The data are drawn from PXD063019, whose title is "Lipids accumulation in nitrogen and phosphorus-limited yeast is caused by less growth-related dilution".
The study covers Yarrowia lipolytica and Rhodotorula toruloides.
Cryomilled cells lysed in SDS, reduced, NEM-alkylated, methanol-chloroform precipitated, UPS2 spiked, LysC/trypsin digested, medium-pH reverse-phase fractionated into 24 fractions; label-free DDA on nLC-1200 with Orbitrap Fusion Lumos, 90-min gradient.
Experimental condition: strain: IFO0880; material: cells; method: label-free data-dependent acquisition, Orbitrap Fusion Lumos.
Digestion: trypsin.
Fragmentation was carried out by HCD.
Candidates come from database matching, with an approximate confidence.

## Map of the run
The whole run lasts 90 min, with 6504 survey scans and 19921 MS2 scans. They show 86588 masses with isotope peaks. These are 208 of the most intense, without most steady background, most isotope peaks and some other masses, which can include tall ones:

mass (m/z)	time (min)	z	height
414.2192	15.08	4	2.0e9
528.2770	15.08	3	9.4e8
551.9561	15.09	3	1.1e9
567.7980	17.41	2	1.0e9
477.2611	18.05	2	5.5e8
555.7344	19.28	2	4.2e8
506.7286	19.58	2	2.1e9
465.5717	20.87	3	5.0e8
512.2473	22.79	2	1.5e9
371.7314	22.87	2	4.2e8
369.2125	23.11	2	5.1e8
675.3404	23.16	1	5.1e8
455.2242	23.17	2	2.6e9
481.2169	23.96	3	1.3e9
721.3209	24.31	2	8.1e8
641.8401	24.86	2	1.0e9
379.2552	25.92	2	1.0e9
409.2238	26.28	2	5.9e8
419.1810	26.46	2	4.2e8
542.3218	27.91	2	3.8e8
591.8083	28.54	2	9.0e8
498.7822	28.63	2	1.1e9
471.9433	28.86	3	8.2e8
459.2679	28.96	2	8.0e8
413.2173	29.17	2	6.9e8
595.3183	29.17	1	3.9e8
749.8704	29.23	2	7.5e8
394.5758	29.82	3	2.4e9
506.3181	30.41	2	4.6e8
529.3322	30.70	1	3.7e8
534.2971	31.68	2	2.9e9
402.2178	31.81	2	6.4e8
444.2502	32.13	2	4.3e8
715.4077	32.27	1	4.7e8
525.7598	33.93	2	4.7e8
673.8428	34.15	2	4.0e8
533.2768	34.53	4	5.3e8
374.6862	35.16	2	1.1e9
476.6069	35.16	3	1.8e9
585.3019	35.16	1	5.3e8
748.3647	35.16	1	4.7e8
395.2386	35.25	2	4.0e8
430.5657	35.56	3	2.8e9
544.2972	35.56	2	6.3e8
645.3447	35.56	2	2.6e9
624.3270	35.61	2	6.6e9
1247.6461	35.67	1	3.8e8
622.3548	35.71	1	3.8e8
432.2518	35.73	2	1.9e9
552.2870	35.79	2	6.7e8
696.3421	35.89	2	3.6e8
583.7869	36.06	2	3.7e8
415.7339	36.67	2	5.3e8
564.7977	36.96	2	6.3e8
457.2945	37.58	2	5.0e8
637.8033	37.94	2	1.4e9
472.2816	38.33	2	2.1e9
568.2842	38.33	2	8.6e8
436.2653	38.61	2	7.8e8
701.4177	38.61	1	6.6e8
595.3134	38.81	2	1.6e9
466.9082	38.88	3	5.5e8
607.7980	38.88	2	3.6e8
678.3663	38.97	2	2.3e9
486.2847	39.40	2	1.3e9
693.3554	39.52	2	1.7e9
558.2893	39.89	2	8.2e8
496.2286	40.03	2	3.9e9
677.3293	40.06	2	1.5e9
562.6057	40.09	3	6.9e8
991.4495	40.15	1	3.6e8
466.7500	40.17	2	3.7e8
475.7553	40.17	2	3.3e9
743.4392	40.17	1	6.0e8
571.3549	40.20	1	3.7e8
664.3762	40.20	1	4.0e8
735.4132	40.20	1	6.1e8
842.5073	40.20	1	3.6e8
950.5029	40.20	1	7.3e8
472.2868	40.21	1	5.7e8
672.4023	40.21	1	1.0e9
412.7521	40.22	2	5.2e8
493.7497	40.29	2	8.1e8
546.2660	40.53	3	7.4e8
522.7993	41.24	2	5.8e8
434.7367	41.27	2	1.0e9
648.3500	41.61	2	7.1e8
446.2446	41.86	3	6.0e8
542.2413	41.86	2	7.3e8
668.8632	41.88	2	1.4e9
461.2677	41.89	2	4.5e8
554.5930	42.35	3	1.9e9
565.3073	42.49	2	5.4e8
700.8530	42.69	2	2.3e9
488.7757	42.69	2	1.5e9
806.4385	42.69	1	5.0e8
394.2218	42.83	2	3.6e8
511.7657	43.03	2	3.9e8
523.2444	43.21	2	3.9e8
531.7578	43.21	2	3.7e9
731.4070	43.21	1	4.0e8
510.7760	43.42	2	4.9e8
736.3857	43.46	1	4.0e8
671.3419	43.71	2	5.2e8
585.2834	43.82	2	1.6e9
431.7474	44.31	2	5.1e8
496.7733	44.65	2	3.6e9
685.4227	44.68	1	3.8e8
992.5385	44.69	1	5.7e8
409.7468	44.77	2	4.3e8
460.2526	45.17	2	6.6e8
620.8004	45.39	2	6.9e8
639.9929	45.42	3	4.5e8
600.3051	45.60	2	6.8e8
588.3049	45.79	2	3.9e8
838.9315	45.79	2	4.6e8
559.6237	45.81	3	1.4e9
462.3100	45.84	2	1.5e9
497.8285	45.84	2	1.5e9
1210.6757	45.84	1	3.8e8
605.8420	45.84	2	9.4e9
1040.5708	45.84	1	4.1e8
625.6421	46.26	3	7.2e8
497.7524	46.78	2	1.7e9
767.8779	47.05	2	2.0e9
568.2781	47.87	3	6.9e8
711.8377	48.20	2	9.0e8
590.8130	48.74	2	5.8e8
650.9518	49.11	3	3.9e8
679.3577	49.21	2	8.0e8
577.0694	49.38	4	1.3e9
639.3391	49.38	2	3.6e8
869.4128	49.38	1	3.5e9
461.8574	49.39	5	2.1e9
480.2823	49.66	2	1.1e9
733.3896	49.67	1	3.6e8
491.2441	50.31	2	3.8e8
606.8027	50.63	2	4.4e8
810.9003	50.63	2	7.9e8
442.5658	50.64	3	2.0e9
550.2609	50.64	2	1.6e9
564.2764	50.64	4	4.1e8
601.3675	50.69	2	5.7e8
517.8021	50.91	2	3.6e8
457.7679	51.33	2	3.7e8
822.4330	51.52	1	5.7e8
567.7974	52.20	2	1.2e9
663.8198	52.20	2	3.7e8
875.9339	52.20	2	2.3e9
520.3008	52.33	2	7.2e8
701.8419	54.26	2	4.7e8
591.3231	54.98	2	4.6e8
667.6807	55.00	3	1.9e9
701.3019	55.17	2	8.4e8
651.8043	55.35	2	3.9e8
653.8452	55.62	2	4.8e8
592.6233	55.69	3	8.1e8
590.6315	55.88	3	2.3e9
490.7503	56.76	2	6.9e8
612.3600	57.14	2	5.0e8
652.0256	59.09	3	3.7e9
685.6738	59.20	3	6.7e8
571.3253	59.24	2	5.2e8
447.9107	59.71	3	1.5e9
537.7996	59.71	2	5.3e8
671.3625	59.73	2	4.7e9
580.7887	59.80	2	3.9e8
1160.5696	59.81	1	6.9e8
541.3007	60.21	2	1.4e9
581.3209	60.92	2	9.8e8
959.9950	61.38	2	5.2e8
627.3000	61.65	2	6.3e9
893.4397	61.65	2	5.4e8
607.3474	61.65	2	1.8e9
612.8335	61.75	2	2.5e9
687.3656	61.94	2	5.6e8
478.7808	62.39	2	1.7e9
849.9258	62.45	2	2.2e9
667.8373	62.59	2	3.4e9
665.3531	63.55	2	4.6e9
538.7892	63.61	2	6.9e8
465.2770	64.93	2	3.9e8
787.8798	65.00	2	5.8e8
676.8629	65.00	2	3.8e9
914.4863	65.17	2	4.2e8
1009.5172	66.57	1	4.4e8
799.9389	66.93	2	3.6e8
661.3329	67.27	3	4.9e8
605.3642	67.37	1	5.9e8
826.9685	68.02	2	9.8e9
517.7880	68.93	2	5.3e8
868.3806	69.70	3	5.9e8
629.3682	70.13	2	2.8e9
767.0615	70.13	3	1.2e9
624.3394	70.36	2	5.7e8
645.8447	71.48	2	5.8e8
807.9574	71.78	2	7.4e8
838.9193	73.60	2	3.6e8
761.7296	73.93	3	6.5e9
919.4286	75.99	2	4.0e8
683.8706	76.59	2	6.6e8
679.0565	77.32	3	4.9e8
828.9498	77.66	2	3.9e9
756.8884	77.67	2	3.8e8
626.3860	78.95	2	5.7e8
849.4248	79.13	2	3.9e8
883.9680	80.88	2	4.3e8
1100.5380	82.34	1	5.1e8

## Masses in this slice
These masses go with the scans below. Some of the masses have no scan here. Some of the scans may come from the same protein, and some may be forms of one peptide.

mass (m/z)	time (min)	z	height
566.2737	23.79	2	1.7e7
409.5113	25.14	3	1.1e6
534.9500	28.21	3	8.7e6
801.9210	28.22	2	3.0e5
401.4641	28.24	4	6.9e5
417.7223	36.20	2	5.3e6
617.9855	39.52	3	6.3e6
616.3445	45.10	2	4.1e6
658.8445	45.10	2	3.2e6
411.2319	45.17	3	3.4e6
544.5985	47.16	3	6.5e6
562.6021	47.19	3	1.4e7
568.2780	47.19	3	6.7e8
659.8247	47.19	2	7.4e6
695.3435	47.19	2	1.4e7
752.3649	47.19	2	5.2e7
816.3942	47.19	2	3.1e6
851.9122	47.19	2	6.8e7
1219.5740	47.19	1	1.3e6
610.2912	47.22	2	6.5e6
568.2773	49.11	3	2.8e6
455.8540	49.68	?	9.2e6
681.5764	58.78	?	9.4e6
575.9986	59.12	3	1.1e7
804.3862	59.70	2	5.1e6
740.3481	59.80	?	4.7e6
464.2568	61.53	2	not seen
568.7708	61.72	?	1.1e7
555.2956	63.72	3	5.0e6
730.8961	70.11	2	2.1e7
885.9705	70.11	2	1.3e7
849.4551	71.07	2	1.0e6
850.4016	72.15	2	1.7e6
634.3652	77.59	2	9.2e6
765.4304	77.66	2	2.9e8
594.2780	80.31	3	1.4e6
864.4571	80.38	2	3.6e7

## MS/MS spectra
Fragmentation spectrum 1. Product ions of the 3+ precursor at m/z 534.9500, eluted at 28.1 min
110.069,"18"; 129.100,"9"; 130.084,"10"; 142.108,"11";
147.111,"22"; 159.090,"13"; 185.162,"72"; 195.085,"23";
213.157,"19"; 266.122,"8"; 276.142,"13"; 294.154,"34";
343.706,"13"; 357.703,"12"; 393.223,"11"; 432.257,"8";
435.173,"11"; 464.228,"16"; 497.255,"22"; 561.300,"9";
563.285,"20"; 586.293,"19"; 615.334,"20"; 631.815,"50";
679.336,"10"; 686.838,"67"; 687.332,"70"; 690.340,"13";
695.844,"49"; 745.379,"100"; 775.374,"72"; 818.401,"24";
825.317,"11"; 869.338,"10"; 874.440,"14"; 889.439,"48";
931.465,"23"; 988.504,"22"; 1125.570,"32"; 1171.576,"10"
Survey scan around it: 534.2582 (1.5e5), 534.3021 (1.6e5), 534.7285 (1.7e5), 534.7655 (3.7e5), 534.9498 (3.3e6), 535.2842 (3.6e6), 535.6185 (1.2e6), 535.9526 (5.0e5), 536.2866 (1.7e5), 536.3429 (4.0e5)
Identified fragments: y1 at 147.111; y3 at 432.257; y4 at 561.300; y5 at 690.340; y6 at 818.401; y7 at 889.439; y8 at 988.504; y9 at 1125.570; y9(2+) at 563.285; y10(2+) at 631.815; y11(2+) at 695.844; y11(3+) at 464.228; y12(2+) at 745.379; y12(3+) at 497.255; b2 at 213.157; b5 at 615.334; b6(2+) at 357.703; b7(2+) at 393.223; b10 at 1171.576; b10(2+) at 586.293; b11(2+) at 679.336; y1-H2O at 129.100; y1-NH3 at 130.084; y11-H2O(2+) at 686.838; y11-NH3(2+) at 687.332; a2 at 185.162; internal QH at 266.122; imm. H at 110.069; imm. W at 159.090
Best match: IVQHHVAQEEWVK
Certainty: almost certain
Lower-ranked matches: none found
Protein: BY PROTMAP: gi|472586959|gb|EMS24458.1| vacuolar protein sorting protein DigA [Rhodosporidium toruloides NP11] gi|647394857|emb|CDR36091.1| RHTO0S01e14070g1_1 [Rhodosporidium toruloides] (FGENESH: predicted gene_9.141, A0A0K3CGV2)

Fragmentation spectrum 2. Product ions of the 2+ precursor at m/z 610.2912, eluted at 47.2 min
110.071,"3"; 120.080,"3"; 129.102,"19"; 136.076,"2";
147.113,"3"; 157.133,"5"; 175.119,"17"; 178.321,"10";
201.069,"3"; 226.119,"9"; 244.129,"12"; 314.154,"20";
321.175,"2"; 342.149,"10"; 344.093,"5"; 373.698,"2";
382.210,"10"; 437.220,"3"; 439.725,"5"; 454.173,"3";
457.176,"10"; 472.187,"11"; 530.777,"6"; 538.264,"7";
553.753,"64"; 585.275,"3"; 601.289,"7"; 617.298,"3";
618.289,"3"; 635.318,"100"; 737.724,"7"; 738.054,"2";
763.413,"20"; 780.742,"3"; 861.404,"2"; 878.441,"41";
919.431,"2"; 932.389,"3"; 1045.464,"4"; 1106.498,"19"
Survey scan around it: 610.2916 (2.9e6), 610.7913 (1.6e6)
Identified fragments: y1 at 175.119; y3 at 437.220; y4 at 538.264; y5 at 635.318; y6 at 763.413; y6(2+) at 382.210; y7 at 878.441; y7(2+) at 439.725; y8 at 1106.498; y8(2+) at 553.753; b2 at 342.149; b3 at 457.176; b4 at 585.275; b8 at 1045.464; y5-NH3 at 618.289; y6-NH3(2+) at 373.698; a2 at 314.154; parent-H2O(2+) at 601.289; internal DK at 244.129; internal C[+125.0477]D at 344.093; internal C[+125.0477]DK at 472.187; imm. F at 120.080
Best match: IC[+125.0477]DKPTFDR
Certainty: almost certain
Lower-ranked matches: none found
Protein: 40S ribosomal protein S25 (FGENESH: predicted gene_6.471, A0A0K3CFF0)

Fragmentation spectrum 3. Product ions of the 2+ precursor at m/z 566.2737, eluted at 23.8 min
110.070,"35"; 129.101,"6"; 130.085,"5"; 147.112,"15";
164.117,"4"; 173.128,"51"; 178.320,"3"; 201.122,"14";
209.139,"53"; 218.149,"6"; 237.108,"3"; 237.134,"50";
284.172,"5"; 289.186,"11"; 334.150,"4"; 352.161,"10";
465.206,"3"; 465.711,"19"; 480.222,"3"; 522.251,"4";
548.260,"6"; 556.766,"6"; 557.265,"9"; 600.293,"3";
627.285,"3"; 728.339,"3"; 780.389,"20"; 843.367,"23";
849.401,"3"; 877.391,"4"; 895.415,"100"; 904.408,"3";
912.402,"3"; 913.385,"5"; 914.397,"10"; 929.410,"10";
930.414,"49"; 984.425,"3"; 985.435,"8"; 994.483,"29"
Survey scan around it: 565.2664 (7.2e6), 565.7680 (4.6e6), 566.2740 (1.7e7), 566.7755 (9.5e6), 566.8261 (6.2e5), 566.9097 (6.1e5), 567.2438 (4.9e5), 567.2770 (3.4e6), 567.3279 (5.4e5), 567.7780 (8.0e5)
Identified fragments: y1 at 147.112; y2 at 218.149; y3 at 289.186; y8 at 780.389; y9 at 895.415; y10 at 994.483; b2 at 237.134; b3 at 352.161; b5 at 480.222; b6 at 627.285; b7 at 728.339; b8 at 843.367; b9 at 914.397; b10 at 985.435; y1-H2O at 129.101; y1-NH3 at 130.085; y2-NH3 at 201.122; y9-H2O at 877.391; b3-H2O at 334.150; a2 at 209.139; parent-H2O(2+) at 557.265; imm. H at 110.070
Best match: HVDGAFTDAAK
Certainty: almost certain
Lower-ranked matches: none found
Protein: Phosphoribosylaminoimidazole carboxylase (AAT19DRAFT_12132, A0A2T0AFF2)

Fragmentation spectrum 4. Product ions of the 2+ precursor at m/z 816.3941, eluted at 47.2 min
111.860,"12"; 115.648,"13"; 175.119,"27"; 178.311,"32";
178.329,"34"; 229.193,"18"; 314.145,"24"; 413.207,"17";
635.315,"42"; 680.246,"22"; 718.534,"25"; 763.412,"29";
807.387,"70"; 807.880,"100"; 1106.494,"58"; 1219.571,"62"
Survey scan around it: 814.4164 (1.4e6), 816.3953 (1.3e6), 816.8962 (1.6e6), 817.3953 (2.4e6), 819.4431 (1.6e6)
Against scan 2, this peptide measures about 412.21 Da heavier. The two peak together, so the shorter may have broken off the longer in the ion source. The peaks in common include that scan's y1, y5, y6 and y8.
Identified fragments: y1 at 175.119; y5 at 635.315; y6 at 763.412; y8 at 1106.494; y9 at 1219.571; b3 at 314.145; parent-H2O(2+) at 807.387; parent-NH3(2+) at 807.880
Best match: QNAVIC[+125.0477]DKPTFDR
Certainty: almost certain
Lower-ranked matches: none found
Protein: 40S ribosomal protein S25 (FGENESH: predicted gene_6.471, A0A0K3CFF0)

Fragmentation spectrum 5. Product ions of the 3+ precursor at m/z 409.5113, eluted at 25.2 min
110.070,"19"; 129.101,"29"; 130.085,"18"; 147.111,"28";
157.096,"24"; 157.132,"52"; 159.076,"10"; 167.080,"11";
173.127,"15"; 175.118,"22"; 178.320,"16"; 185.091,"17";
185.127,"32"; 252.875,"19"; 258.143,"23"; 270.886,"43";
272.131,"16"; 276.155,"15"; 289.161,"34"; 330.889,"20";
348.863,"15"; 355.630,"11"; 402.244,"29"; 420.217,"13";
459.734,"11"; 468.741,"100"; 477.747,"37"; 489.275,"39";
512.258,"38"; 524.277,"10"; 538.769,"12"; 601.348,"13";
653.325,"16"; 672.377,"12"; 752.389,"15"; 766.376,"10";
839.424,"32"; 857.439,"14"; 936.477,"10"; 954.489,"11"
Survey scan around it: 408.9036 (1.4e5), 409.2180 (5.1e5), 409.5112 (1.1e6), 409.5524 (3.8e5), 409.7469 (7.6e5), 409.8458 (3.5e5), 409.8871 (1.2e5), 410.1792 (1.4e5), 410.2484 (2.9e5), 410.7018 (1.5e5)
Identified fragments: none
Best match: not identified

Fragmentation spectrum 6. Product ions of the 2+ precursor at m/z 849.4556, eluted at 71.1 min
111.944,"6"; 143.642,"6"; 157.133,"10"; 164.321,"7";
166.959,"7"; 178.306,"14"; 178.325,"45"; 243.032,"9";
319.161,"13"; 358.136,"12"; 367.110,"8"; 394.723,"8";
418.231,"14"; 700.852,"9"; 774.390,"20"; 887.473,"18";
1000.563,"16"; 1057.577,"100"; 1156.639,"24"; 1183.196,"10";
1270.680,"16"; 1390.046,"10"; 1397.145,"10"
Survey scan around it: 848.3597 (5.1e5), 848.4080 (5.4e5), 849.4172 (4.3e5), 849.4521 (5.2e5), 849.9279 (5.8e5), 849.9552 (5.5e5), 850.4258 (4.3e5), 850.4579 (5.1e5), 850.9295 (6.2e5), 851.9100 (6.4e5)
Identified fragments: y3 at 319.161; y4 at 418.231; y8 at 774.390; y9 at 887.473; y10 at 1000.563; y11 at 1057.577; y12 at 1156.639; y13 at 1270.680; a2 at 157.133
Best match: AIDQNVGLLDAAVVDGK
Certainty: almost certain
Lower-ranked matches: none found
Protein: BY PROTMAP: gi|472585758|gb|EMS23309.1| Ras-like guanine nucleotide exchange factor [Rhodosporidium toruloides NP11] gi|647400555|emb|CDR46122.1| RHTO0S12e00694g1_1 [Rhodosporidium toruloides] (FGENESH: predicted gene_14.243, A0A0K3CQ78)

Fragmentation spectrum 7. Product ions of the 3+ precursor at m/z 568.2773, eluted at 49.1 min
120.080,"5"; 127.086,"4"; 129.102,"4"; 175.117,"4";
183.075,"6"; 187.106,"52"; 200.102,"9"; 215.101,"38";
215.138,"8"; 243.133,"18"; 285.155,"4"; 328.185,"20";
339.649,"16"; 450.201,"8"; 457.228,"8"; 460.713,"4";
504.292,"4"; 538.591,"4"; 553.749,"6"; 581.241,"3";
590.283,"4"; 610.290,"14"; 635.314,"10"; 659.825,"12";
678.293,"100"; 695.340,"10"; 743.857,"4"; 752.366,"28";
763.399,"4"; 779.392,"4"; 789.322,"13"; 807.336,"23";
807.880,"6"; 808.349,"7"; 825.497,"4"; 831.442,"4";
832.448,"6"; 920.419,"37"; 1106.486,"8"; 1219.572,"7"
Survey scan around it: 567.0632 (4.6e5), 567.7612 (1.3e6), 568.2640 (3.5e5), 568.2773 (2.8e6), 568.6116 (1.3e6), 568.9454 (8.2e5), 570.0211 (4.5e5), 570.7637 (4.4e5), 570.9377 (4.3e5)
Relative to scan 4, this peptide measures about 71.04 Da heavier. Recurring here: scan 4's y1, y5, y6, y8 and y9.
Identified fragments: y1 at 175.117; y5 at 635.314; y6 at 763.399; y8 at 1106.486; y8(2+) at 553.749; y9 at 1219.572; y9(2+) at 610.290; y10(2+) at 659.825; y11(2+) at 695.340; y12(2+) at 752.366; b2 at 200.102; y12-NH3(2+) at 743.857; y13-NH3(2+) at 807.880; b2-NH3 at 183.075; internal NAV at 285.155; imm. F at 120.080
Best match: AQNAVIC[+125.0477]DKPTFDR
Certainty: almost certain
Lower-ranked matches: none found
Protein: 40S ribosomal protein S25 (FGENESH: predicted gene_6.471, A0A0K3CFF0)

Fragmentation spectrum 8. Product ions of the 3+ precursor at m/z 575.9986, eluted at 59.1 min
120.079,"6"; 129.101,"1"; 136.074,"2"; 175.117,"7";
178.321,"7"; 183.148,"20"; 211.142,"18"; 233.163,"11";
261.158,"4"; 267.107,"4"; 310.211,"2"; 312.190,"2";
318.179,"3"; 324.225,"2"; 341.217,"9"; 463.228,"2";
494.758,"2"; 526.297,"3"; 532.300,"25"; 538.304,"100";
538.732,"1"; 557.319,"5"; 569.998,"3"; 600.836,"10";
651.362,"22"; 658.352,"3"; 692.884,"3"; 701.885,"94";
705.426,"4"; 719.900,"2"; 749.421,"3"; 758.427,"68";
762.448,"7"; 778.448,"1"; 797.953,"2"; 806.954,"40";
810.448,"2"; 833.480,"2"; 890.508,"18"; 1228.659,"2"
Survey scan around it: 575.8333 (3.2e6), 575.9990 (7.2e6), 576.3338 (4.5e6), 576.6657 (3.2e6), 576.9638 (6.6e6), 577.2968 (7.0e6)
Identified fragments: y1 at 175.117; y6 at 658.352; y10(2+) at 557.319; y11(2+) at 600.836; y12(2+) at 651.362; y13(2+) at 701.885; y14(2+) at 758.427; y15(2+) at 806.954; y15(3+) at 538.304; b2 at 211.142; b3 at 324.225; y13-H2O(2+) at 692.884; y14-H2O(2+) at 749.421; y15-H2O(2+) at 797.953; a2 at 183.148; parent-H2O(3+) at 569.998; internal PLT at 312.190
Best match: IPLTTSSLVRPSALDR
Certainty: almost certain
Lower-ranked matches: none found
Protein: BY PROTMAP: gi|647395595|emb|CDR37142.1| RHTO0S02e11188g1_1 [Rhodosporidium toruloides] (FGENESH: predicted gene_1.99, A0A0K3C5X3)

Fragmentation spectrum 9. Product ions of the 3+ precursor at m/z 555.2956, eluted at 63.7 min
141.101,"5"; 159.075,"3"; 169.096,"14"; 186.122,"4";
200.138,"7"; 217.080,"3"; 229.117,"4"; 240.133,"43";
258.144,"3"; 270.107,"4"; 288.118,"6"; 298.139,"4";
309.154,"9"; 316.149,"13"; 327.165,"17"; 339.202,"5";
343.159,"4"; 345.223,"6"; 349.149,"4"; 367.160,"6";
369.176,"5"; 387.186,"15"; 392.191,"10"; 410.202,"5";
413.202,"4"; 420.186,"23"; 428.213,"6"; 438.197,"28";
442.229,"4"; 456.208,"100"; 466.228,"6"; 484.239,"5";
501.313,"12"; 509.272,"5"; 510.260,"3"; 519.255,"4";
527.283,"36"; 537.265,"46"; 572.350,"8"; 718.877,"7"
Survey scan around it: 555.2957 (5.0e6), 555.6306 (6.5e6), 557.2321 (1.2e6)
Identified fragments: y3 at 345.223; y5 at 501.313; y6 at 572.350; y14(2+) at 718.877; a2 at 200.138
Best match: NLGLHELEGEAGVLGR
Certainty: highly likely
Lower-ranked matches: none found
Protein: [acyl-carrier-protein] S-malonyltransferase (FGENESH: predicted gene_9.243, A0A0K3CPC0)

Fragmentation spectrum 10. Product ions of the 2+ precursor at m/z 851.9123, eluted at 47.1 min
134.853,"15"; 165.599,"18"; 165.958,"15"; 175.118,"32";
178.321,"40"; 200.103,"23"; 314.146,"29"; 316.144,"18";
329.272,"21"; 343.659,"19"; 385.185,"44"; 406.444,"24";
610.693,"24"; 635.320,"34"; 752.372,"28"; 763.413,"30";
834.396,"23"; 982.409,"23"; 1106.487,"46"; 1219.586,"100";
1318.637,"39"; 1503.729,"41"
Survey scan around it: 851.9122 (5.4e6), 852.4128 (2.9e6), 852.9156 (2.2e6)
Same neutral mass as scan 7, in a different charge state, but 2 min earlier. Shared peaks include that scan's b2, y1, y5, y6, y8, y9 and y12(2+).
Identified fragments: y1 at 175.118; y5 at 635.320; y6 at 763.413; y8 at 1106.487; y9 at 1219.586; y10 at 1318.637; y12 at 1503.729; y12(2+) at 752.372; b2 at 200.103; b3 at 314.146; b4 at 385.185
Best match: AQNAVIC[+125.0477]DKPTFDR
Certainty: almost certain
Lower-ranked matches: none found
Protein: 40S ribosomal protein S25 (FGENESH: predicted gene_6.471, A0A0K3CFF0)

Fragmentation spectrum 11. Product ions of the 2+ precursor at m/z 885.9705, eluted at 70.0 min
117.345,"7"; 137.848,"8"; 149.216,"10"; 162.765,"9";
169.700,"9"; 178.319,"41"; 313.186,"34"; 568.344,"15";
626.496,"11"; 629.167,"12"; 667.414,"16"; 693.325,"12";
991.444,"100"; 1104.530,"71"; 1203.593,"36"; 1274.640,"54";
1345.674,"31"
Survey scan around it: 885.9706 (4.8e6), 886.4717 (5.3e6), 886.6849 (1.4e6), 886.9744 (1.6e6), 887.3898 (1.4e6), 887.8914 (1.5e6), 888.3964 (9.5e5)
Identified fragments: y9 at 991.444; y10 at 1104.530; y11 at 1203.593; y12 at 1274.640; y13 at 1345.674; b3 at 313.186; b6 at 568.344; b7 at 667.414
Best match: IAQLAAVLPGSYAEPDR
Certainty: highly likely
Lower-ranked matches: none found
Protein: Phosphoribosylaminoimidazole carboxylase (AAT19DRAFT_12132, A0A2T0AFF2)

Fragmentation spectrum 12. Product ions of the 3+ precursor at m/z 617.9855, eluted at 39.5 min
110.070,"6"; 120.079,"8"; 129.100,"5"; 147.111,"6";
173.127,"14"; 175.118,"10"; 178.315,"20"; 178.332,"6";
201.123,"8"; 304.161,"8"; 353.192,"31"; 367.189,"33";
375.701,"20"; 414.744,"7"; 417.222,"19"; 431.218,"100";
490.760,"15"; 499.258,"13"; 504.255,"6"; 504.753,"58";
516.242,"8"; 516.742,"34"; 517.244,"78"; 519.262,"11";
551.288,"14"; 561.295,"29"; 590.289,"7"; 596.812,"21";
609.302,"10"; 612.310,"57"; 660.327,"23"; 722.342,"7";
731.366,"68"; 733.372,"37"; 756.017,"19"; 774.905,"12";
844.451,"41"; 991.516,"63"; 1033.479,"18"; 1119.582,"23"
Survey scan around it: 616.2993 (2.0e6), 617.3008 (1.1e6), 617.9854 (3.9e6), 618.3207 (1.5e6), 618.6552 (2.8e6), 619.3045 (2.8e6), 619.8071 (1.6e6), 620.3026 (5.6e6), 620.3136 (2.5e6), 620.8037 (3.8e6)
Identified fragments: y1 at 175.118; y2 at 304.161; y5 at 660.327; y6 at 731.366; y7 at 844.451; y8 at 991.516; y9 at 1119.582; b5 at 499.258; b7 at 733.372; b7(2+) at 367.189; b8(2+) at 431.218; b9(2+) at 504.753; b10(2+) at 561.295; b11(2+) at 596.812; b14(2+) at 774.905; y9-H2O(2+) at 551.288; b2-NH3(2+) at 120.079; parent-NH3(3+) at 612.310; imm. H at 110.070
Best match: VRGEGPHQFIALNEER
Certainty: almost certain
Lower-ranked matches: none found
Protein: BY PROTMAP: gi|472587342|gb|EMS24841.1| muconate cycloisomerase [Rhodosporidium toruloides NP11] gi|647401270|emb|CDR47398.1| RHTO0S14e03092g1_1 [Rhodosporidium toruloides] (FGENESH: predicted gene_2.628, A0A0K3C9P6)

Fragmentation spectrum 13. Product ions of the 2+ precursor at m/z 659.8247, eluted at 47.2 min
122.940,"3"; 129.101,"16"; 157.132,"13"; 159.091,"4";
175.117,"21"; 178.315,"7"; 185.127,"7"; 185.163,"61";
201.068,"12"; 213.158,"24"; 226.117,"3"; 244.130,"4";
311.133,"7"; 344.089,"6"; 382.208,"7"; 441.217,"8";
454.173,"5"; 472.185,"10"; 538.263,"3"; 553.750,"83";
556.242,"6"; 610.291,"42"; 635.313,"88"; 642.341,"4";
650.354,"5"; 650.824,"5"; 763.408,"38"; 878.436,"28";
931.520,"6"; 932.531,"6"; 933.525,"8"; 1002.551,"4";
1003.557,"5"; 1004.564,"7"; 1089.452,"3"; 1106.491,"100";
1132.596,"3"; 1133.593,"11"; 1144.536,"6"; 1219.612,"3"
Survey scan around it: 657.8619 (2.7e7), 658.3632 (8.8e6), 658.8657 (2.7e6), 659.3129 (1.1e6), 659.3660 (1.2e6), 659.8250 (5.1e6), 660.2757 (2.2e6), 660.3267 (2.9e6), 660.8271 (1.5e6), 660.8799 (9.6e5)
Relative to scan 2, this peptide measures about 99.07 Da heavier. The two peak together, so the shorter may have broken off the longer in the ion source. Recurring here: that scan's y1, y4, y5, y6, y6(2+), y7, y8 and y8(2+). Shifted by that mass: that scan's b2 to 441.217 (b3 here), b3 to 556.242 (b4 here), b8 to 1144.536 (b9 here).
Identified fragments: y1 at 175.117; y4 at 538.263; y5 at 635.313; y6 at 763.408; y6(2+) at 382.208; y7 at 878.436; y8 at 1106.491; y8(2+) at 553.750; y9(2+) at 610.291; b2 at 213.158; b3 at 441.217; b4 at 556.242; b9 at 1144.536; a2 at 185.163; parent-H2O(2+) at 650.824; internal DK at 244.130; internal C[+125.0477]D at 344.089; internal C[+125.0477]DK at 472.185
Best match: VIC[+125.0477]DKPTFDR
Certainty: almost certain
Lower-ranked matches: none found
Protein: 40S ribosomal protein S25 (FGENESH: predicted gene_6.471, A0A0K3CFF0)

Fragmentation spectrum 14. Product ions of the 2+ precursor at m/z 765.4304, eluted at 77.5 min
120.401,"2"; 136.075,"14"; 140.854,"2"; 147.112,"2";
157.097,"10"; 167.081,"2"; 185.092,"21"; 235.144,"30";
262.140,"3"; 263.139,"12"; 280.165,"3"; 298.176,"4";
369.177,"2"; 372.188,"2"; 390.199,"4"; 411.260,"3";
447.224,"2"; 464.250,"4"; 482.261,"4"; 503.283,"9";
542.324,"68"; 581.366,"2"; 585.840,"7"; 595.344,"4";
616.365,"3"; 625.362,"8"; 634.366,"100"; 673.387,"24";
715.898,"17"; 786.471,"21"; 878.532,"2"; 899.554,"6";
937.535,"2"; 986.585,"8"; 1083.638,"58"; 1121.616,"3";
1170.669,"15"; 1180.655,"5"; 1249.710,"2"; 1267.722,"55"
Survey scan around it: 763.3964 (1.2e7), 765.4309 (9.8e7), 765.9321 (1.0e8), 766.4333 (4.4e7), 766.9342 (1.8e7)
Identified fragments: y1 at 147.112; y2 at 262.140; y3 at 390.199; y4 at 503.283; y5 at 616.365; y6 at 673.387; y7 at 786.471; y8 at 899.554; y9 at 986.585; y10 at 1083.638; y10(2+) at 542.324; y11 at 1170.669; y11(2+) at 585.840; y12 at 1267.722; y12(2+) at 634.366; y13(2+) at 715.898; b2 at 263.139; b4 at 447.224; y3-H2O at 372.188; y12-H2O at 1249.710; y12-H2O(2+) at 625.362; a2 at 235.144; internal PS-CO at 157.097; internal PS-H2O at 167.081; internal PS at 185.092; internal PSI-H2O at 280.165; internal PSI at 298.176; internal PSPS at 369.177; internal PSII at 411.260; internal PSPSI at 482.261; internal PSIIGI at 581.366; internal PSPSII at 595.344; imm. Y at 136.075
Best match: VYPSPSIIGIIQDK
Certainty: almost certain
Lower-ranked matches: none found
Protein: Phosphoribosylaminoimidazole carboxylase (AAT19DRAFT_12132, A0A2T0AFF2)

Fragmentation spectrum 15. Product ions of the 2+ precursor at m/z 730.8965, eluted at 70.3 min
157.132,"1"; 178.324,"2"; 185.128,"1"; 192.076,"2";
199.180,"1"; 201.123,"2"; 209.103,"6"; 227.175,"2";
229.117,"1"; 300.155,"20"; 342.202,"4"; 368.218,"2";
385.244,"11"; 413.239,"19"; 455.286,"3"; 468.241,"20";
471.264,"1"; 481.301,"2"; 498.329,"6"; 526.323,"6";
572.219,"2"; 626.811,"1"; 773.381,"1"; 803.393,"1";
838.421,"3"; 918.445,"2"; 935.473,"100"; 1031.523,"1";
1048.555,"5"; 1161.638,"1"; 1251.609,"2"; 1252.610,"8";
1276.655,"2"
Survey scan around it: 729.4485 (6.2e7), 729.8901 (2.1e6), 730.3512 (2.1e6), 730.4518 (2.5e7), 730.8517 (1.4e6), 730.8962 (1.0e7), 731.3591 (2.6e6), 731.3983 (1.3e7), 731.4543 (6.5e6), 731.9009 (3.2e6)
Identified fragments: y6 at 838.421; y7 at 935.473; y7(2+) at 468.241; y8 at 1048.555; y9 at 1161.638; y10 at 1276.655; b2 at 185.128; b3 at 300.155; b4 at 413.239; b5 at 526.323; y7-NH3 at 918.445; y8-NH3 at 1031.523; a2 at 157.132; a4 at 385.244; a5 at 498.329; internal LI-CO at 199.180; internal DL-CO at 201.123; internal LI at 227.175; internal DL at 229.117; internal DLI at 342.202
Best match: LADLIPPQQFYR
Certainty: highly likely
Lower-ranked matches: none found
Protein: BY PROTMAP: gi|342318996|gb|EGU10948.1| Translin [Rhodotorula glutinis ATCC 204091] (FGENESH: predicted gene_14.154, A0A0K3CP27)

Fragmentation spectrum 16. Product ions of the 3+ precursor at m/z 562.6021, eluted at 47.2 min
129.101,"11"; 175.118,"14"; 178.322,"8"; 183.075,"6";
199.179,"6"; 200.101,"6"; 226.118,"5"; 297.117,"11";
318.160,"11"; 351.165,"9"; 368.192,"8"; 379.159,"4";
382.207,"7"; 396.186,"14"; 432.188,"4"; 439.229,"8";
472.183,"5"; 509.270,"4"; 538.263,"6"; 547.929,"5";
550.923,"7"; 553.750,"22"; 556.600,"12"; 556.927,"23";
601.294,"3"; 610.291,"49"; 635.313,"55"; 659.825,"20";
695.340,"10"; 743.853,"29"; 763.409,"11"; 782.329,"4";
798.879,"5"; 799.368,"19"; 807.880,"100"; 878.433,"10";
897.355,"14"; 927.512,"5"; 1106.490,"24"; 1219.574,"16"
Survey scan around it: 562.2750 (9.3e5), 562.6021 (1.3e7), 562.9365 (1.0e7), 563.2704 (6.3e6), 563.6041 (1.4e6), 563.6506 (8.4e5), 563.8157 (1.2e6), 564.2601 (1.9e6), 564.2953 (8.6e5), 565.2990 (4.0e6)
Against scan 10, this peptide measures about 17.03 Da lighter. Recurring here: scan 10's b2, y1, y5, y6, y8 and y9. Moved by the same mass, divided by the ion's charge: scan 10's b3 to 297.117, y12(2+) to 743.853.
Identified fragments: y1 at 175.118; y4 at 538.263; y5 at 635.313; y5(2+) at 318.160; y6 at 763.409; y6(2+) at 382.207; y7 at 878.433; y8 at 1106.490; y8(2+) at 553.750; y9 at 1219.574; y9(2+) at 610.291; y10(2+) at 659.825; y11(2+) at 695.340; y12(2+) at 743.853; y13(2+) at 807.880; b2 at 200.101; b3 at 297.117; y13-H2O(2+) at 798.879; y13-NH3(2+) at 799.368; b2-NH3 at 183.075; parent-H2O(3+) at 556.600; parent-NH3(3+) at 556.927; internal QN[-17.0265]AV at 396.186; internal C[+125.0477]DK at 472.183
Best match: AQN[-17.0265]AVIC[+125.0477]DKPTFDR
Certainty: highly likely
Lower-ranked matches: none found
Protein: 40S ribosomal protein S25 (FGENESH: predicted gene_6.471, A0A0K3CFF0)

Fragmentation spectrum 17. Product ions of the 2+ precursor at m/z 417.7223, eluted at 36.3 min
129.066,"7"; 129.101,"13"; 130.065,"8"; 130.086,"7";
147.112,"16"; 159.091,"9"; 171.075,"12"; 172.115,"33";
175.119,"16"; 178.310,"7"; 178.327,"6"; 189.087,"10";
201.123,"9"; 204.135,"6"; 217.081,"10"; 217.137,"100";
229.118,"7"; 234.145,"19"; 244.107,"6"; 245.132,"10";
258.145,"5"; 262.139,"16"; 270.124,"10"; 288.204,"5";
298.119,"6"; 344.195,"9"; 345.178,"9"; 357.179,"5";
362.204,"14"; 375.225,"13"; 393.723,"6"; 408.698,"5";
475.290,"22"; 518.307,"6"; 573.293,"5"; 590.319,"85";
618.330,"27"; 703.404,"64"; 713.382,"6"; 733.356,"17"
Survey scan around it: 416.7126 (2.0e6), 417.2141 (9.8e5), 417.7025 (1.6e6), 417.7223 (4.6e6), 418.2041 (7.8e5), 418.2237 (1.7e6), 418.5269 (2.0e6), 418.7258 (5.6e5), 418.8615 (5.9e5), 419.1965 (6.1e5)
Identified fragments: y1 at 147.112; y2 at 234.145; y3 at 362.204; y4 at 475.290; y5 at 590.319; y6 at 703.404; b2 at 245.132; y1-H2O at 129.101; y1-NH3 at 130.086; y3-H2O at 344.195; y3-NH3 at 345.178; y5-NH3 at 573.293; a2 at 217.137; internal LD-CO at 201.123; internal LD at 229.118; internal DLQ at 357.179
Best match: MLDLQSK
Certainty: highly likely
Lower-ranked matches: none found
Protein: BY PROTMAP: gi|472586959|gb|EMS24458.1| vacuolar protein sorting protein DigA [Rhodosporidium toruloides NP11] gi|647394857|emb|CDR36091.1| RHTO0S01e14070g1_1 [Rhodosporidium toruloides] (FGENESH: predicted gene_9.141, A0A0K3CGV2)

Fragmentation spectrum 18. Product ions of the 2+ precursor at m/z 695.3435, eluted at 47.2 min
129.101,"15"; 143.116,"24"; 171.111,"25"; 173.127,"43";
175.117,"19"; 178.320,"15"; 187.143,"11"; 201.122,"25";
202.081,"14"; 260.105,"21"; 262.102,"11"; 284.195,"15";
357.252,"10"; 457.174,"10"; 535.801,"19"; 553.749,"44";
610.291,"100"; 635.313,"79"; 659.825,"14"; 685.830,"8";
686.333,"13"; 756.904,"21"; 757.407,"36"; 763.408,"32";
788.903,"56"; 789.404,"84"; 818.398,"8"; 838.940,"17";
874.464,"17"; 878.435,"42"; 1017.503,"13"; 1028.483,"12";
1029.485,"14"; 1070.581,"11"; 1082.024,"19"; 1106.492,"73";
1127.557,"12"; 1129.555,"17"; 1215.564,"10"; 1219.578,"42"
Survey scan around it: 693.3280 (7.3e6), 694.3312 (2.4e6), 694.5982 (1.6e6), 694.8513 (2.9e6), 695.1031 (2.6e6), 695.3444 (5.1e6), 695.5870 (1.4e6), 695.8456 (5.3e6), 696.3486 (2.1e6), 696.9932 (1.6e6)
Relative to scan 13, this peptide measures about 71.04 Da heavier. The two peak together, so the shorter may have broken off the longer in the ion source. The peaks in common include that scan's y1, y5, y6, y7, y8, y8(2+) and y9(2+). Moved by the same mass: that scan's b2 to 284.195 (b3 here), b9 to 1215.564 (b10 here).
Identified fragments: y1 at 175.117; y5 at 635.313; y6 at 763.408; y7 at 878.435; y8 at 1106.492; y8(2+) at 553.749; y9 at 1219.578; y9(2+) at 610.291; y10(2+) at 659.825; b2 at 171.111; b3 at 284.195; b10 at 1215.564; a2 at 143.116; parent-H2O(2+) at 686.333; internal IC[+125.0477]D at 457.174
Best match: AVIC[+125.0477]DKPTFDR
Certainty: almost certain
Lower-ranked matches: none found
Protein: 40S ribosomal protein S25 (FGENESH: predicted gene_6.471, A0A0K3CFF0)

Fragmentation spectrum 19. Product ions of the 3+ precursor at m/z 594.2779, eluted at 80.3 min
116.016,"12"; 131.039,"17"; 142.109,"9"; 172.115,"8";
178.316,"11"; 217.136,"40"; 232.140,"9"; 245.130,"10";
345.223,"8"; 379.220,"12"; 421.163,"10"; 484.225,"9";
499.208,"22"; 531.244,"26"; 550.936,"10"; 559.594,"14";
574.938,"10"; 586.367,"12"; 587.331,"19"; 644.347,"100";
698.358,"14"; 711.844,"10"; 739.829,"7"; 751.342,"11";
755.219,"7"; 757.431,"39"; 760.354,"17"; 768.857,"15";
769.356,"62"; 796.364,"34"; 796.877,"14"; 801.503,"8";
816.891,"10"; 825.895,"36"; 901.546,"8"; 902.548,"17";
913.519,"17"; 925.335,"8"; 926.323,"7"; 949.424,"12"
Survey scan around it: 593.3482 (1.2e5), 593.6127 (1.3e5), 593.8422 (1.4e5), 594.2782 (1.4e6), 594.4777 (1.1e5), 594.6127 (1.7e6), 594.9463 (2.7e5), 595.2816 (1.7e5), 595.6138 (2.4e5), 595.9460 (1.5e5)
Identified fragments: y2 at 232.140; y3 at 345.223; y6 at 587.331; y7 at 644.347; y8 at 757.431; y8(2+) at 379.220; y10 at 913.519; y15(2+) at 768.857; b2 at 245.130; b6 at 755.219; b8 at 925.335; y15-NH3(2+) at 760.354; y16-NH3(2+) at 816.891; a2 at 217.136
Best match: MLDDQVIGVLGGGQLGR and an iron(III) ion in place of three protons (+52.911 Da), position not fixed by the fragments
Certainty: highly likely
Lower-ranked matches: none found
Protein: Phosphoribosylaminoimidazole carboxylase (AAT19DRAFT_12132, A0A2T0AFF2)

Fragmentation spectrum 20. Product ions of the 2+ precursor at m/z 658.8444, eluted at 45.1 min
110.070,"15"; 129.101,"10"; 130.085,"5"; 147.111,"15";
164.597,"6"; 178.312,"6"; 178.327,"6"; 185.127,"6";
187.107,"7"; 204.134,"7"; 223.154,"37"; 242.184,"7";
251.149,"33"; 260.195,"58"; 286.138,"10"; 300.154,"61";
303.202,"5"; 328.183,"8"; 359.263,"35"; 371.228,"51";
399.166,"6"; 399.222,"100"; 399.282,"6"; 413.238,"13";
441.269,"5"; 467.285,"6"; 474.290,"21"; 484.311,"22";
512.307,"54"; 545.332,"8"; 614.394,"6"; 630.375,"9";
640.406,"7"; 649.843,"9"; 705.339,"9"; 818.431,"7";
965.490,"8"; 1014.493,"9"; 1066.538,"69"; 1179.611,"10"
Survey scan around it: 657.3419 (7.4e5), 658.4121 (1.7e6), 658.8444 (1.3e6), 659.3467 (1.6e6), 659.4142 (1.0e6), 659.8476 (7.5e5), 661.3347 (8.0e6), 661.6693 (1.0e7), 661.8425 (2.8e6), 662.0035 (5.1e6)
Identified fragments: y1 at 147.111; y2 at 204.134; y3 at 303.202; y7 at 705.339; y8 at 818.431; y9 at 965.490; y10 at 1066.538; y11 at 1179.611; b2 at 251.149; b9 at 1014.493; y1-H2O at 129.101; y1-NH3 at 130.085; y2-NH3 at 187.107; a2 at 223.154; parent-H2O(2+) at 649.843; internal EVG at 286.138; imm. H at 110.070
Best match: HITFIGSEEVGK
Certainty: almost certain
Lower-ranked matches: none found
Protein: Meiotic sister-chromatid recombination aldehyde dehydrogenase (AAT19DRAFT_10657, A0A2S9ZZE0)

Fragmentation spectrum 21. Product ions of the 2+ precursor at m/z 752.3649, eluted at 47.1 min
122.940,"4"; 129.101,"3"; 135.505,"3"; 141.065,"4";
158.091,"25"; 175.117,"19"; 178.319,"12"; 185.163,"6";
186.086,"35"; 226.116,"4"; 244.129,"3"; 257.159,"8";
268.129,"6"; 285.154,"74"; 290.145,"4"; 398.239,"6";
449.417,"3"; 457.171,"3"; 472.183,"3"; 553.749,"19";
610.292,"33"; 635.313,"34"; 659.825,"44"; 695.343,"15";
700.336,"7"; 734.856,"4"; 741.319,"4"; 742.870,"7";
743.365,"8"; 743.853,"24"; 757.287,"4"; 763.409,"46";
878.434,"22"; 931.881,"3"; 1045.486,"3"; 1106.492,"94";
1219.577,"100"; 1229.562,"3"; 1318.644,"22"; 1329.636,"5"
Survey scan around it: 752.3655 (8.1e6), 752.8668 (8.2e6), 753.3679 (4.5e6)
Compared with scan 18, this peptide measures about 114.04 Da heavier. The two peak together, so the shorter may have broken off the longer in the ion source. The peaks in common include that scan's y5, y6, y7, y8, y8(2+), y9, y9(2+) and y10(2+). Moved by the same mass: scan 18's b2 to 285.154 (b3 here), b3 to 398.239 (b4 here).
Identified fragments: y1 at 175.117; y2 at 290.145; y5 at 635.313; y6 at 763.409; y7 at 878.434; y8 at 1106.492; y8(2+) at 553.749; y9 at 1219.577; y9(2+) at 610.292; y10 at 1318.644; y10(2+) at 659.825; y11(2+) at 695.343; b2 at 186.086; b3 at 285.154; b4 at 398.239; b6 at 741.319; b3-NH3 at 268.129; a2 at 158.091; a3 at 257.159; parent-H2O(2+) at 743.365; parent-NH3(2+) at 743.853; internal DK at 244.129; internal IC[+125.0477]D at 457.171; internal C[+125.0477]DK at 472.183
Best match: NAVIC[+125.0477]DKPTFDR
Certainty: almost certain
Lower-ranked matches: none found
Protein: 40S ribosomal protein S25 (FGENESH: predicted gene_6.471, A0A0K3CFF0)

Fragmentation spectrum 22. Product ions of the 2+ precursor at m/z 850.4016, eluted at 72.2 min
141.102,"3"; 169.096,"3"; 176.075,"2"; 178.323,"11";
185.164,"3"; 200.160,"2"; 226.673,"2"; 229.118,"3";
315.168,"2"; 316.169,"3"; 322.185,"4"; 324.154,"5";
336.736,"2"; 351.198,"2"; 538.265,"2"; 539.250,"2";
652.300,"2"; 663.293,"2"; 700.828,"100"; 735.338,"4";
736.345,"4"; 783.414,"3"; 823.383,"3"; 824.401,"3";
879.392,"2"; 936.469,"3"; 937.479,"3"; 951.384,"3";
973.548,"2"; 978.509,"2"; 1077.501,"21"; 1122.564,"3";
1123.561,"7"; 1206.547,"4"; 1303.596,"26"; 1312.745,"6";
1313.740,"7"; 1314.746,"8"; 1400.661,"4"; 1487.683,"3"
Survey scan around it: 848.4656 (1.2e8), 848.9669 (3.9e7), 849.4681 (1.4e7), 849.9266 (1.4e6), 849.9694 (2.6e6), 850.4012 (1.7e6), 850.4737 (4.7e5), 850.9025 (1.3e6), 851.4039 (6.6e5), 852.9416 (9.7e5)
Identified fragments: y2 at 322.185; y4 at 538.265; y8 at 1077.501; y8(2+) at 539.250; y9 at 1206.547; y10 at 1303.596; y10(2+) at 652.300; y11 at 1400.661; y11(2+) at 700.828; y12(2+) at 736.345; b2 at 229.118; internal AP-CO at 141.102; internal AP at 169.096; internal PPE at 324.154
Best match: IDAPPEPC[+125.0477]TLSEFR
Certainty: almost certain
Lower-ranked matches: none found
Protein: Mitochondrial carrier domain-containing protein (AAT19DRAFT_9695, A0A2T0A0P0)

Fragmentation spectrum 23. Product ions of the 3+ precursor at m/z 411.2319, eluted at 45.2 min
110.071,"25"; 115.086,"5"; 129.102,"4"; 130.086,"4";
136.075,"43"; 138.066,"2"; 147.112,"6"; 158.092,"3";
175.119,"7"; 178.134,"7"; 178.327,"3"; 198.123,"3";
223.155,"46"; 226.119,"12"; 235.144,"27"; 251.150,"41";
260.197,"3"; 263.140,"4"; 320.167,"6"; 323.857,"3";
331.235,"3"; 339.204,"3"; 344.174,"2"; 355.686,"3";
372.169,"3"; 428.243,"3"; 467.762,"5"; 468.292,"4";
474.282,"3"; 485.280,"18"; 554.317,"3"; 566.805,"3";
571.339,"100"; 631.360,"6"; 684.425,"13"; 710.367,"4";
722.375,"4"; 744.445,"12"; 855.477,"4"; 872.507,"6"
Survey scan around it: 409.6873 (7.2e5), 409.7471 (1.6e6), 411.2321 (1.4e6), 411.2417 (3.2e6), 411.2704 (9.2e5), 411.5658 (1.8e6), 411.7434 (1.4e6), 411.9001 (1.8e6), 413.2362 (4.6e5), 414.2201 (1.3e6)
Identified fragments: y1 at 147.112; y2 at 260.197; y3 at 331.235; y4 at 468.292; y5 at 631.360; y6 at 744.445; y7 at 872.507; y8(2+) at 485.280; y8(3+) at 323.857; y9(2+) at 566.805; b2 at 263.140; y1-H2O at 129.102; y1-NH3 at 130.086; y7-NH3 at 855.477; y7-NH3(2+) at 428.243; a2 at 235.144; internal PQI at 339.204; internal YHA at 372.169; internal PQIYHA at 710.367; imm. H at 110.071; imm. Y at 136.075
Best match: VYPQIYHALK
Certainty: almost certain
Lower-ranked matches: none found
Protein: Pre-mRNA-splicing factor 18 (AAT19DRAFT_11316, A0A2S9ZXU8)

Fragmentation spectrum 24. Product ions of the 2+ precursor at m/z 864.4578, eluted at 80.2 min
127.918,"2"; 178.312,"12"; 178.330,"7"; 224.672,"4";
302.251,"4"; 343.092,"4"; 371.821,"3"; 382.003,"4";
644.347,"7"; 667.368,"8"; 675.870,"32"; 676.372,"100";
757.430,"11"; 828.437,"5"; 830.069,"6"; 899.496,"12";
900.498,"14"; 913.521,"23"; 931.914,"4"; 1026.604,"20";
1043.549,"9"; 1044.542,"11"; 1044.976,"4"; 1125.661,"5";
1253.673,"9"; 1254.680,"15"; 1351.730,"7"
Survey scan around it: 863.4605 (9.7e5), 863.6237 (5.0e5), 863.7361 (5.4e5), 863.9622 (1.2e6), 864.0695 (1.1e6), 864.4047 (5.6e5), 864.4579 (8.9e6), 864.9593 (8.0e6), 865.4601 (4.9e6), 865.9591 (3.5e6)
Relative to scan 19, the neutral mass is about 52.91 Da lighter. The peaks in common include scan 19's y7, y8 and y10.
Identified fragments: y7 at 644.347; y8 at 757.430; y10 at 913.521; y11 at 1026.604; y14-NH3 at 1351.730; y14-H2O(2+) at 675.870; y14-NH3(2+) at 676.372
Best match: MLDDQVIGVLGGGQLGR
Certainty: highly likely
Lower-ranked matches: none found
Protein: Phosphoribosylaminoimidazole carboxylase (AAT19DRAFT_12132, A0A2T0AFF2)

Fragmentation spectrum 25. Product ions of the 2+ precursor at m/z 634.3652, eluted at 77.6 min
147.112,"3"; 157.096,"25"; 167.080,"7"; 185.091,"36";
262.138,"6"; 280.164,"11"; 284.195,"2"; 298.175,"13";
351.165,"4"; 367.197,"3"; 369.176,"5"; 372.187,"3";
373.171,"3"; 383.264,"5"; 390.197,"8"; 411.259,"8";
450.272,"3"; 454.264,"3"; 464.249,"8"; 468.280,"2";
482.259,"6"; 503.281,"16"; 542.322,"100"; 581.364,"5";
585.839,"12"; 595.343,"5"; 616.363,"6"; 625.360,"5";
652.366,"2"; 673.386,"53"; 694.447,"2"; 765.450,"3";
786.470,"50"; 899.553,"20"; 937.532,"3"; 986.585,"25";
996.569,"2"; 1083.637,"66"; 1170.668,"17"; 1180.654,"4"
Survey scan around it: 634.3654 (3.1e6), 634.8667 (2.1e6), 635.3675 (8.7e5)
Relative to scan 14, this peptide measures about 262.13 Da lighter. Shared peaks include that scan's y6, y7, y8, y9, y10, y10(2+), y11 and y11(2+). Shifted by that mass: that scan's b4 to 185.091 (b2 here).
Identified fragments: y1 at 147.112; y2 at 262.138; y3 at 390.197; y4 at 503.281; y5 at 616.363; y6 at 673.386; y7 at 786.470; y8 at 899.553; y9 at 986.585; y10 at 1083.637; y10(2+) at 542.322; y11 at 1170.668; y11(2+) at 585.839; b2 at 185.091; b4 at 369.176; b5 at 482.259; b6 at 595.343; b7 at 652.366; b8 at 765.450; y3-H2O at 372.187; y3-NH3 at 373.171; b2-H2O at 167.080; b4-H2O at 351.165; b5-H2O at 464.249; a2 at 157.096; a5 at 454.264; parent-H2O(2+) at 625.360; internal PSI-H2O at 280.164; internal IIG at 284.195; internal PSI at 298.175; internal PSII at 411.259; internal PSIIG at 468.280; internal PSIIGI at 581.364
Best match: PSPSIIGIIQDK
Certainty: almost certain
Lower-ranked matches: none found
Protein: Phosphoribosylaminoimidazole carboxylase (AAT19DRAFT_12132, A0A2T0AFF2)

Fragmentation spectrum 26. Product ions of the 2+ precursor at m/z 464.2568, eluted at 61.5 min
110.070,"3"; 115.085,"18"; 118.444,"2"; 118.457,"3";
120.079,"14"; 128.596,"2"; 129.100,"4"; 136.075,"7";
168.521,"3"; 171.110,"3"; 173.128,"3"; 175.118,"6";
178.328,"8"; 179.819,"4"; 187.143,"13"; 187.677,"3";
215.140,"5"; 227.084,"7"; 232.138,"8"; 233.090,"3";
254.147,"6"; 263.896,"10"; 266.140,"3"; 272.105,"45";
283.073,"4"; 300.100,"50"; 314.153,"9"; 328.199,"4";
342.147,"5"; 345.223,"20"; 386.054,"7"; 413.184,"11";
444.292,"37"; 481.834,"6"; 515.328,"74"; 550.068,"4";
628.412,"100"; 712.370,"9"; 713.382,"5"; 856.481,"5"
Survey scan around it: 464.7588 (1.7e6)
Identified fragments: y1 at 175.118; y2 at 232.138; y3 at 345.223; y4 at 444.292; y5 at 515.328; y6 at 628.412; b2 at 300.100; b3 at 413.184; y3-NH3 at 328.199; a2 at 272.105; internal C[+125.0477]L-CO at 314.153; internal C[+125.0477]L at 342.147
Best match: AC[+125.0477]LAVLGR
Certainty: almost certain
Lower-ranked matches: none found
Protein: BY PROTMAP: gi|342318996|gb|EGU10948.1| Translin [Rhodotorula glutinis ATCC 204091] (FGENESH: predicted gene_14.154, A0A0K3CP27)

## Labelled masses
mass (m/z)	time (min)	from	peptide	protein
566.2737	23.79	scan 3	HVDGAFTDAAK	Phosphoribosylaminoimidazole carboxylase (A0A2T0AFF2)
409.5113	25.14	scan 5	unlabelled	-
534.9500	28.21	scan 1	IVQHHVAQEEWVK	BY PROTMAP: gi|472586959|gb|EMS24458.1| vacuolar protein sorting protein DigA [Rhodosporidium toruloides NP11] gi|647394857|emb|CDR36091.1| RHTO0S01e14070g1_1 [Rhodosporidium toruloides] (A0A0K3CGV2)
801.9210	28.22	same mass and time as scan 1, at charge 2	IVQHHVAQEEWVK	BY PROTMAP: gi|472586959|gb|EMS24458.1| vacuolar protein sorting protein DigA [Rhodosporidium toruloides NP11] gi|647394857|emb|CDR36091.1| RHTO0S01e14070g1_1 [Rhodosporidium toruloides] (A0A0K3CGV2)
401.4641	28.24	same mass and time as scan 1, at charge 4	IVQHHVAQEEWVK	BY PROTMAP: gi|472586959|gb|EMS24458.1| vacuolar protein sorting protein DigA [Rhodosporidium toruloides NP11] gi|647394857|emb|CDR36091.1| RHTO0S01e14070g1_1 [Rhodosporidium toruloides] (A0A0K3CGV2)
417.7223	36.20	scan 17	MLDLQSK	BY PROTMAP: gi|472586959|gb|EMS24458.1| vacuolar protein sorting protein DigA [Rhodosporidium toruloides NP11] gi|647394857|emb|CDR36091.1| RHTO0S01e14070g1_1 [Rhodosporidium toruloides] (A0A0K3CGV2)
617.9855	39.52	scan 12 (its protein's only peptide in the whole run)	VRGEGPHQFIALNEER	BY PROTMAP: gi|472587342|gb|EMS24841.1| muconate cycloisomerase [Rhodosporidium toruloides NP11] gi|647401270|emb|CDR47398.1| RHTO0S14e03092g1_1 [Rhodosporidium toruloides] (A0A0K3C9P6) (rests on one peptide)
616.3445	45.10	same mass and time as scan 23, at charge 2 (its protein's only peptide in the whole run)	VYPQIYHALK	Pre-mRNA-splicing factor 18 (A0A2S9ZXU8) (rests on one peptide)
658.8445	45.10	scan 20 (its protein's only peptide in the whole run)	HITFIGSEEVGK	Meiotic sister-chromatid recombination aldehyde dehydrogenase (A0A2S9ZZE0) (rests on one peptide)
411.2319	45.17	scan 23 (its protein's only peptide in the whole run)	VYPQIYHALK	Pre-mRNA-splicing factor 18 (A0A2S9ZXU8) (rests on one peptide)
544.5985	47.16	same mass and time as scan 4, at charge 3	QNAVIC[+125.0477]DKPTFDR	40S ribosomal protein S25 (A0A0K3CFF0)
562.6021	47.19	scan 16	AQN[-17.0265]AVIC[+125.0477]DKPTFDR	40S ribosomal protein S25 (A0A0K3CFF0)
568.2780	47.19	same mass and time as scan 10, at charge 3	AQNAVIC[+125.0477]DKPTFDR	40S ribosomal protein S25 (A0A0K3CFF0)
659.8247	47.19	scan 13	VIC[+125.0477]DKPTFDR	40S ribosomal protein S25 (A0A0K3CFF0)
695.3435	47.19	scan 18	AVIC[+125.0477]DKPTFDR	40S ribosomal protein S25 (A0A0K3CFF0)
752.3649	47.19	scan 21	NAVIC[+125.0477]DKPTFDR	40S ribosomal protein S25 (A0A0K3CFF0)
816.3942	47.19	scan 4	QNAVIC[+125.0477]DKPTFDR	40S ribosomal protein S25 (A0A0K3CFF0)
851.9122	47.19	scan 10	AQNAVIC[+125.0477]DKPTFDR	40S ribosomal protein S25 (A0A0K3CFF0)
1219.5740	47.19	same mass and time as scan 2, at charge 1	IC[+125.0477]DKPTFDR	40S ribosomal protein S25 (A0A0K3CFF0)
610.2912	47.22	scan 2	IC[+125.0477]DKPTFDR	40S ribosomal protein S25 (A0A0K3CFF0)
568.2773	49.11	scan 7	AQNAVIC[+125.0477]DKPTFDR	40S ribosomal protein S25 (A0A0K3CFF0)
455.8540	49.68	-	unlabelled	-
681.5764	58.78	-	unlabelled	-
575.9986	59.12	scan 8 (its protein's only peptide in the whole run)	IPLTTSSLVRPSALDR	BY PROTMAP: gi|647395595|emb|CDR37142.1| RHTO0S02e11188g1_1 [Rhodosporidium toruloides] (A0A0K3C5X3) (rests on one peptide)
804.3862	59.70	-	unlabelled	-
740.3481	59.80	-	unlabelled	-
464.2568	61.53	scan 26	AC[+125.0477]LAVLGR	BY PROTMAP: gi|342318996|gb|EGU10948.1| Translin [Rhodotorula glutinis ATCC 204091] (A0A0K3CP27)
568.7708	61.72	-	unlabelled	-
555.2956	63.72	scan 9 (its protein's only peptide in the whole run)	NLGLHELEGEAGVLGR	[acyl-carrier-protein] S-malonyltransferase (A0A0K3CPC0) (rests on one peptide)
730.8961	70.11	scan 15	LADLIPPQQFYR	BY PROTMAP: gi|342318996|gb|EGU10948.1| Translin [Rhodotorula glutinis ATCC 204091] (A0A0K3CP27)
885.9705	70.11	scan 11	IAQLAAVLPGSYAEPDR	Phosphoribosylaminoimidazole carboxylase (A0A2T0AFF2)
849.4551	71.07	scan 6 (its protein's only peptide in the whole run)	AIDQNVGLLDAAVVDGK	BY PROTMAP: gi|472585758|gb|EMS23309.1| Ras-like guanine nucleotide exchange factor [Rhodosporidium toruloides NP11] gi|647400555|emb|CDR46122.1| RHTO0S12e00694g1_1 [Rhodosporidium toruloides] (A0A0K3CQ78) (rests on one peptide)
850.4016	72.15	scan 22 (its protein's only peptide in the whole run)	IDAPPEPC[+125.0477]TLSEFR	Mitochondrial carrier domain-containing protein (A0A2T0A0P0) (rests on one peptide)
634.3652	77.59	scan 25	PSPSIIGIIQDK	Phosphoribosylaminoimidazole carboxylase (A0A2T0AFF2)
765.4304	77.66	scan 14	VYPSPSIIGIIQDK	Phosphoribosylaminoimidazole carboxylase (A0A2T0AFF2)
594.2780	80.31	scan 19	MLDDQVIGVLGGGQLGR plus an iron(III) ion in place of three protons (+52.911 Da), site not determined	Phosphoribosylaminoimidazole carboxylase (A0A2T0AFF2)
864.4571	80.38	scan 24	MLDDQVIGVLGGGQLGR	Phosphoribosylaminoimidazole carboxylase (A0A2T0AFF2)

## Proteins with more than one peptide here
- Scans 1 and 17: 2 peptides of BY PROTMAP: gi|472586959|gb|EMS24458.1| vacuolar protein sorting protein DigA [Rhodosporidium toruloides NP11] gi|647394857|emb|CDR36091.1| RHTO0S01e14070g1_1 [Rhodosporidium toruloides] (FGENESH: predicted gene_9.141, A0A0K3CGV2). These scans cover residues 663-675 and 995-1001 of its 1140 residues.
- Scans 2, 4, 7, 10, 13, 16, 18 and 21: 6 peptides of 40S ribosomal protein S25 (FGENESH: predicted gene_6.471, A0A0K3CFF0). These scans cover residues 73-86 of its 145 residues.
- Scans 3, 11, 14, 19, 24 and 25: 5 peptides of Phosphoribosylaminoimidazole carboxylase (AAT19DRAFT_12132, A0A2T0AFF2). These scans cover residues 1-17, 62-72, 115-128 and 446-462 of its 648 residues.
- Scans 15 and 26: 2 peptides of BY PROTMAP: gi|342318996|gb|EGU10948.1| Translin [Rhodotorula glutinis ATCC 204091] (FGENESH: predicted gene_14.154, A0A0K3CP27). These scans cover residues 36-43 and 73-84 of its 480 residues.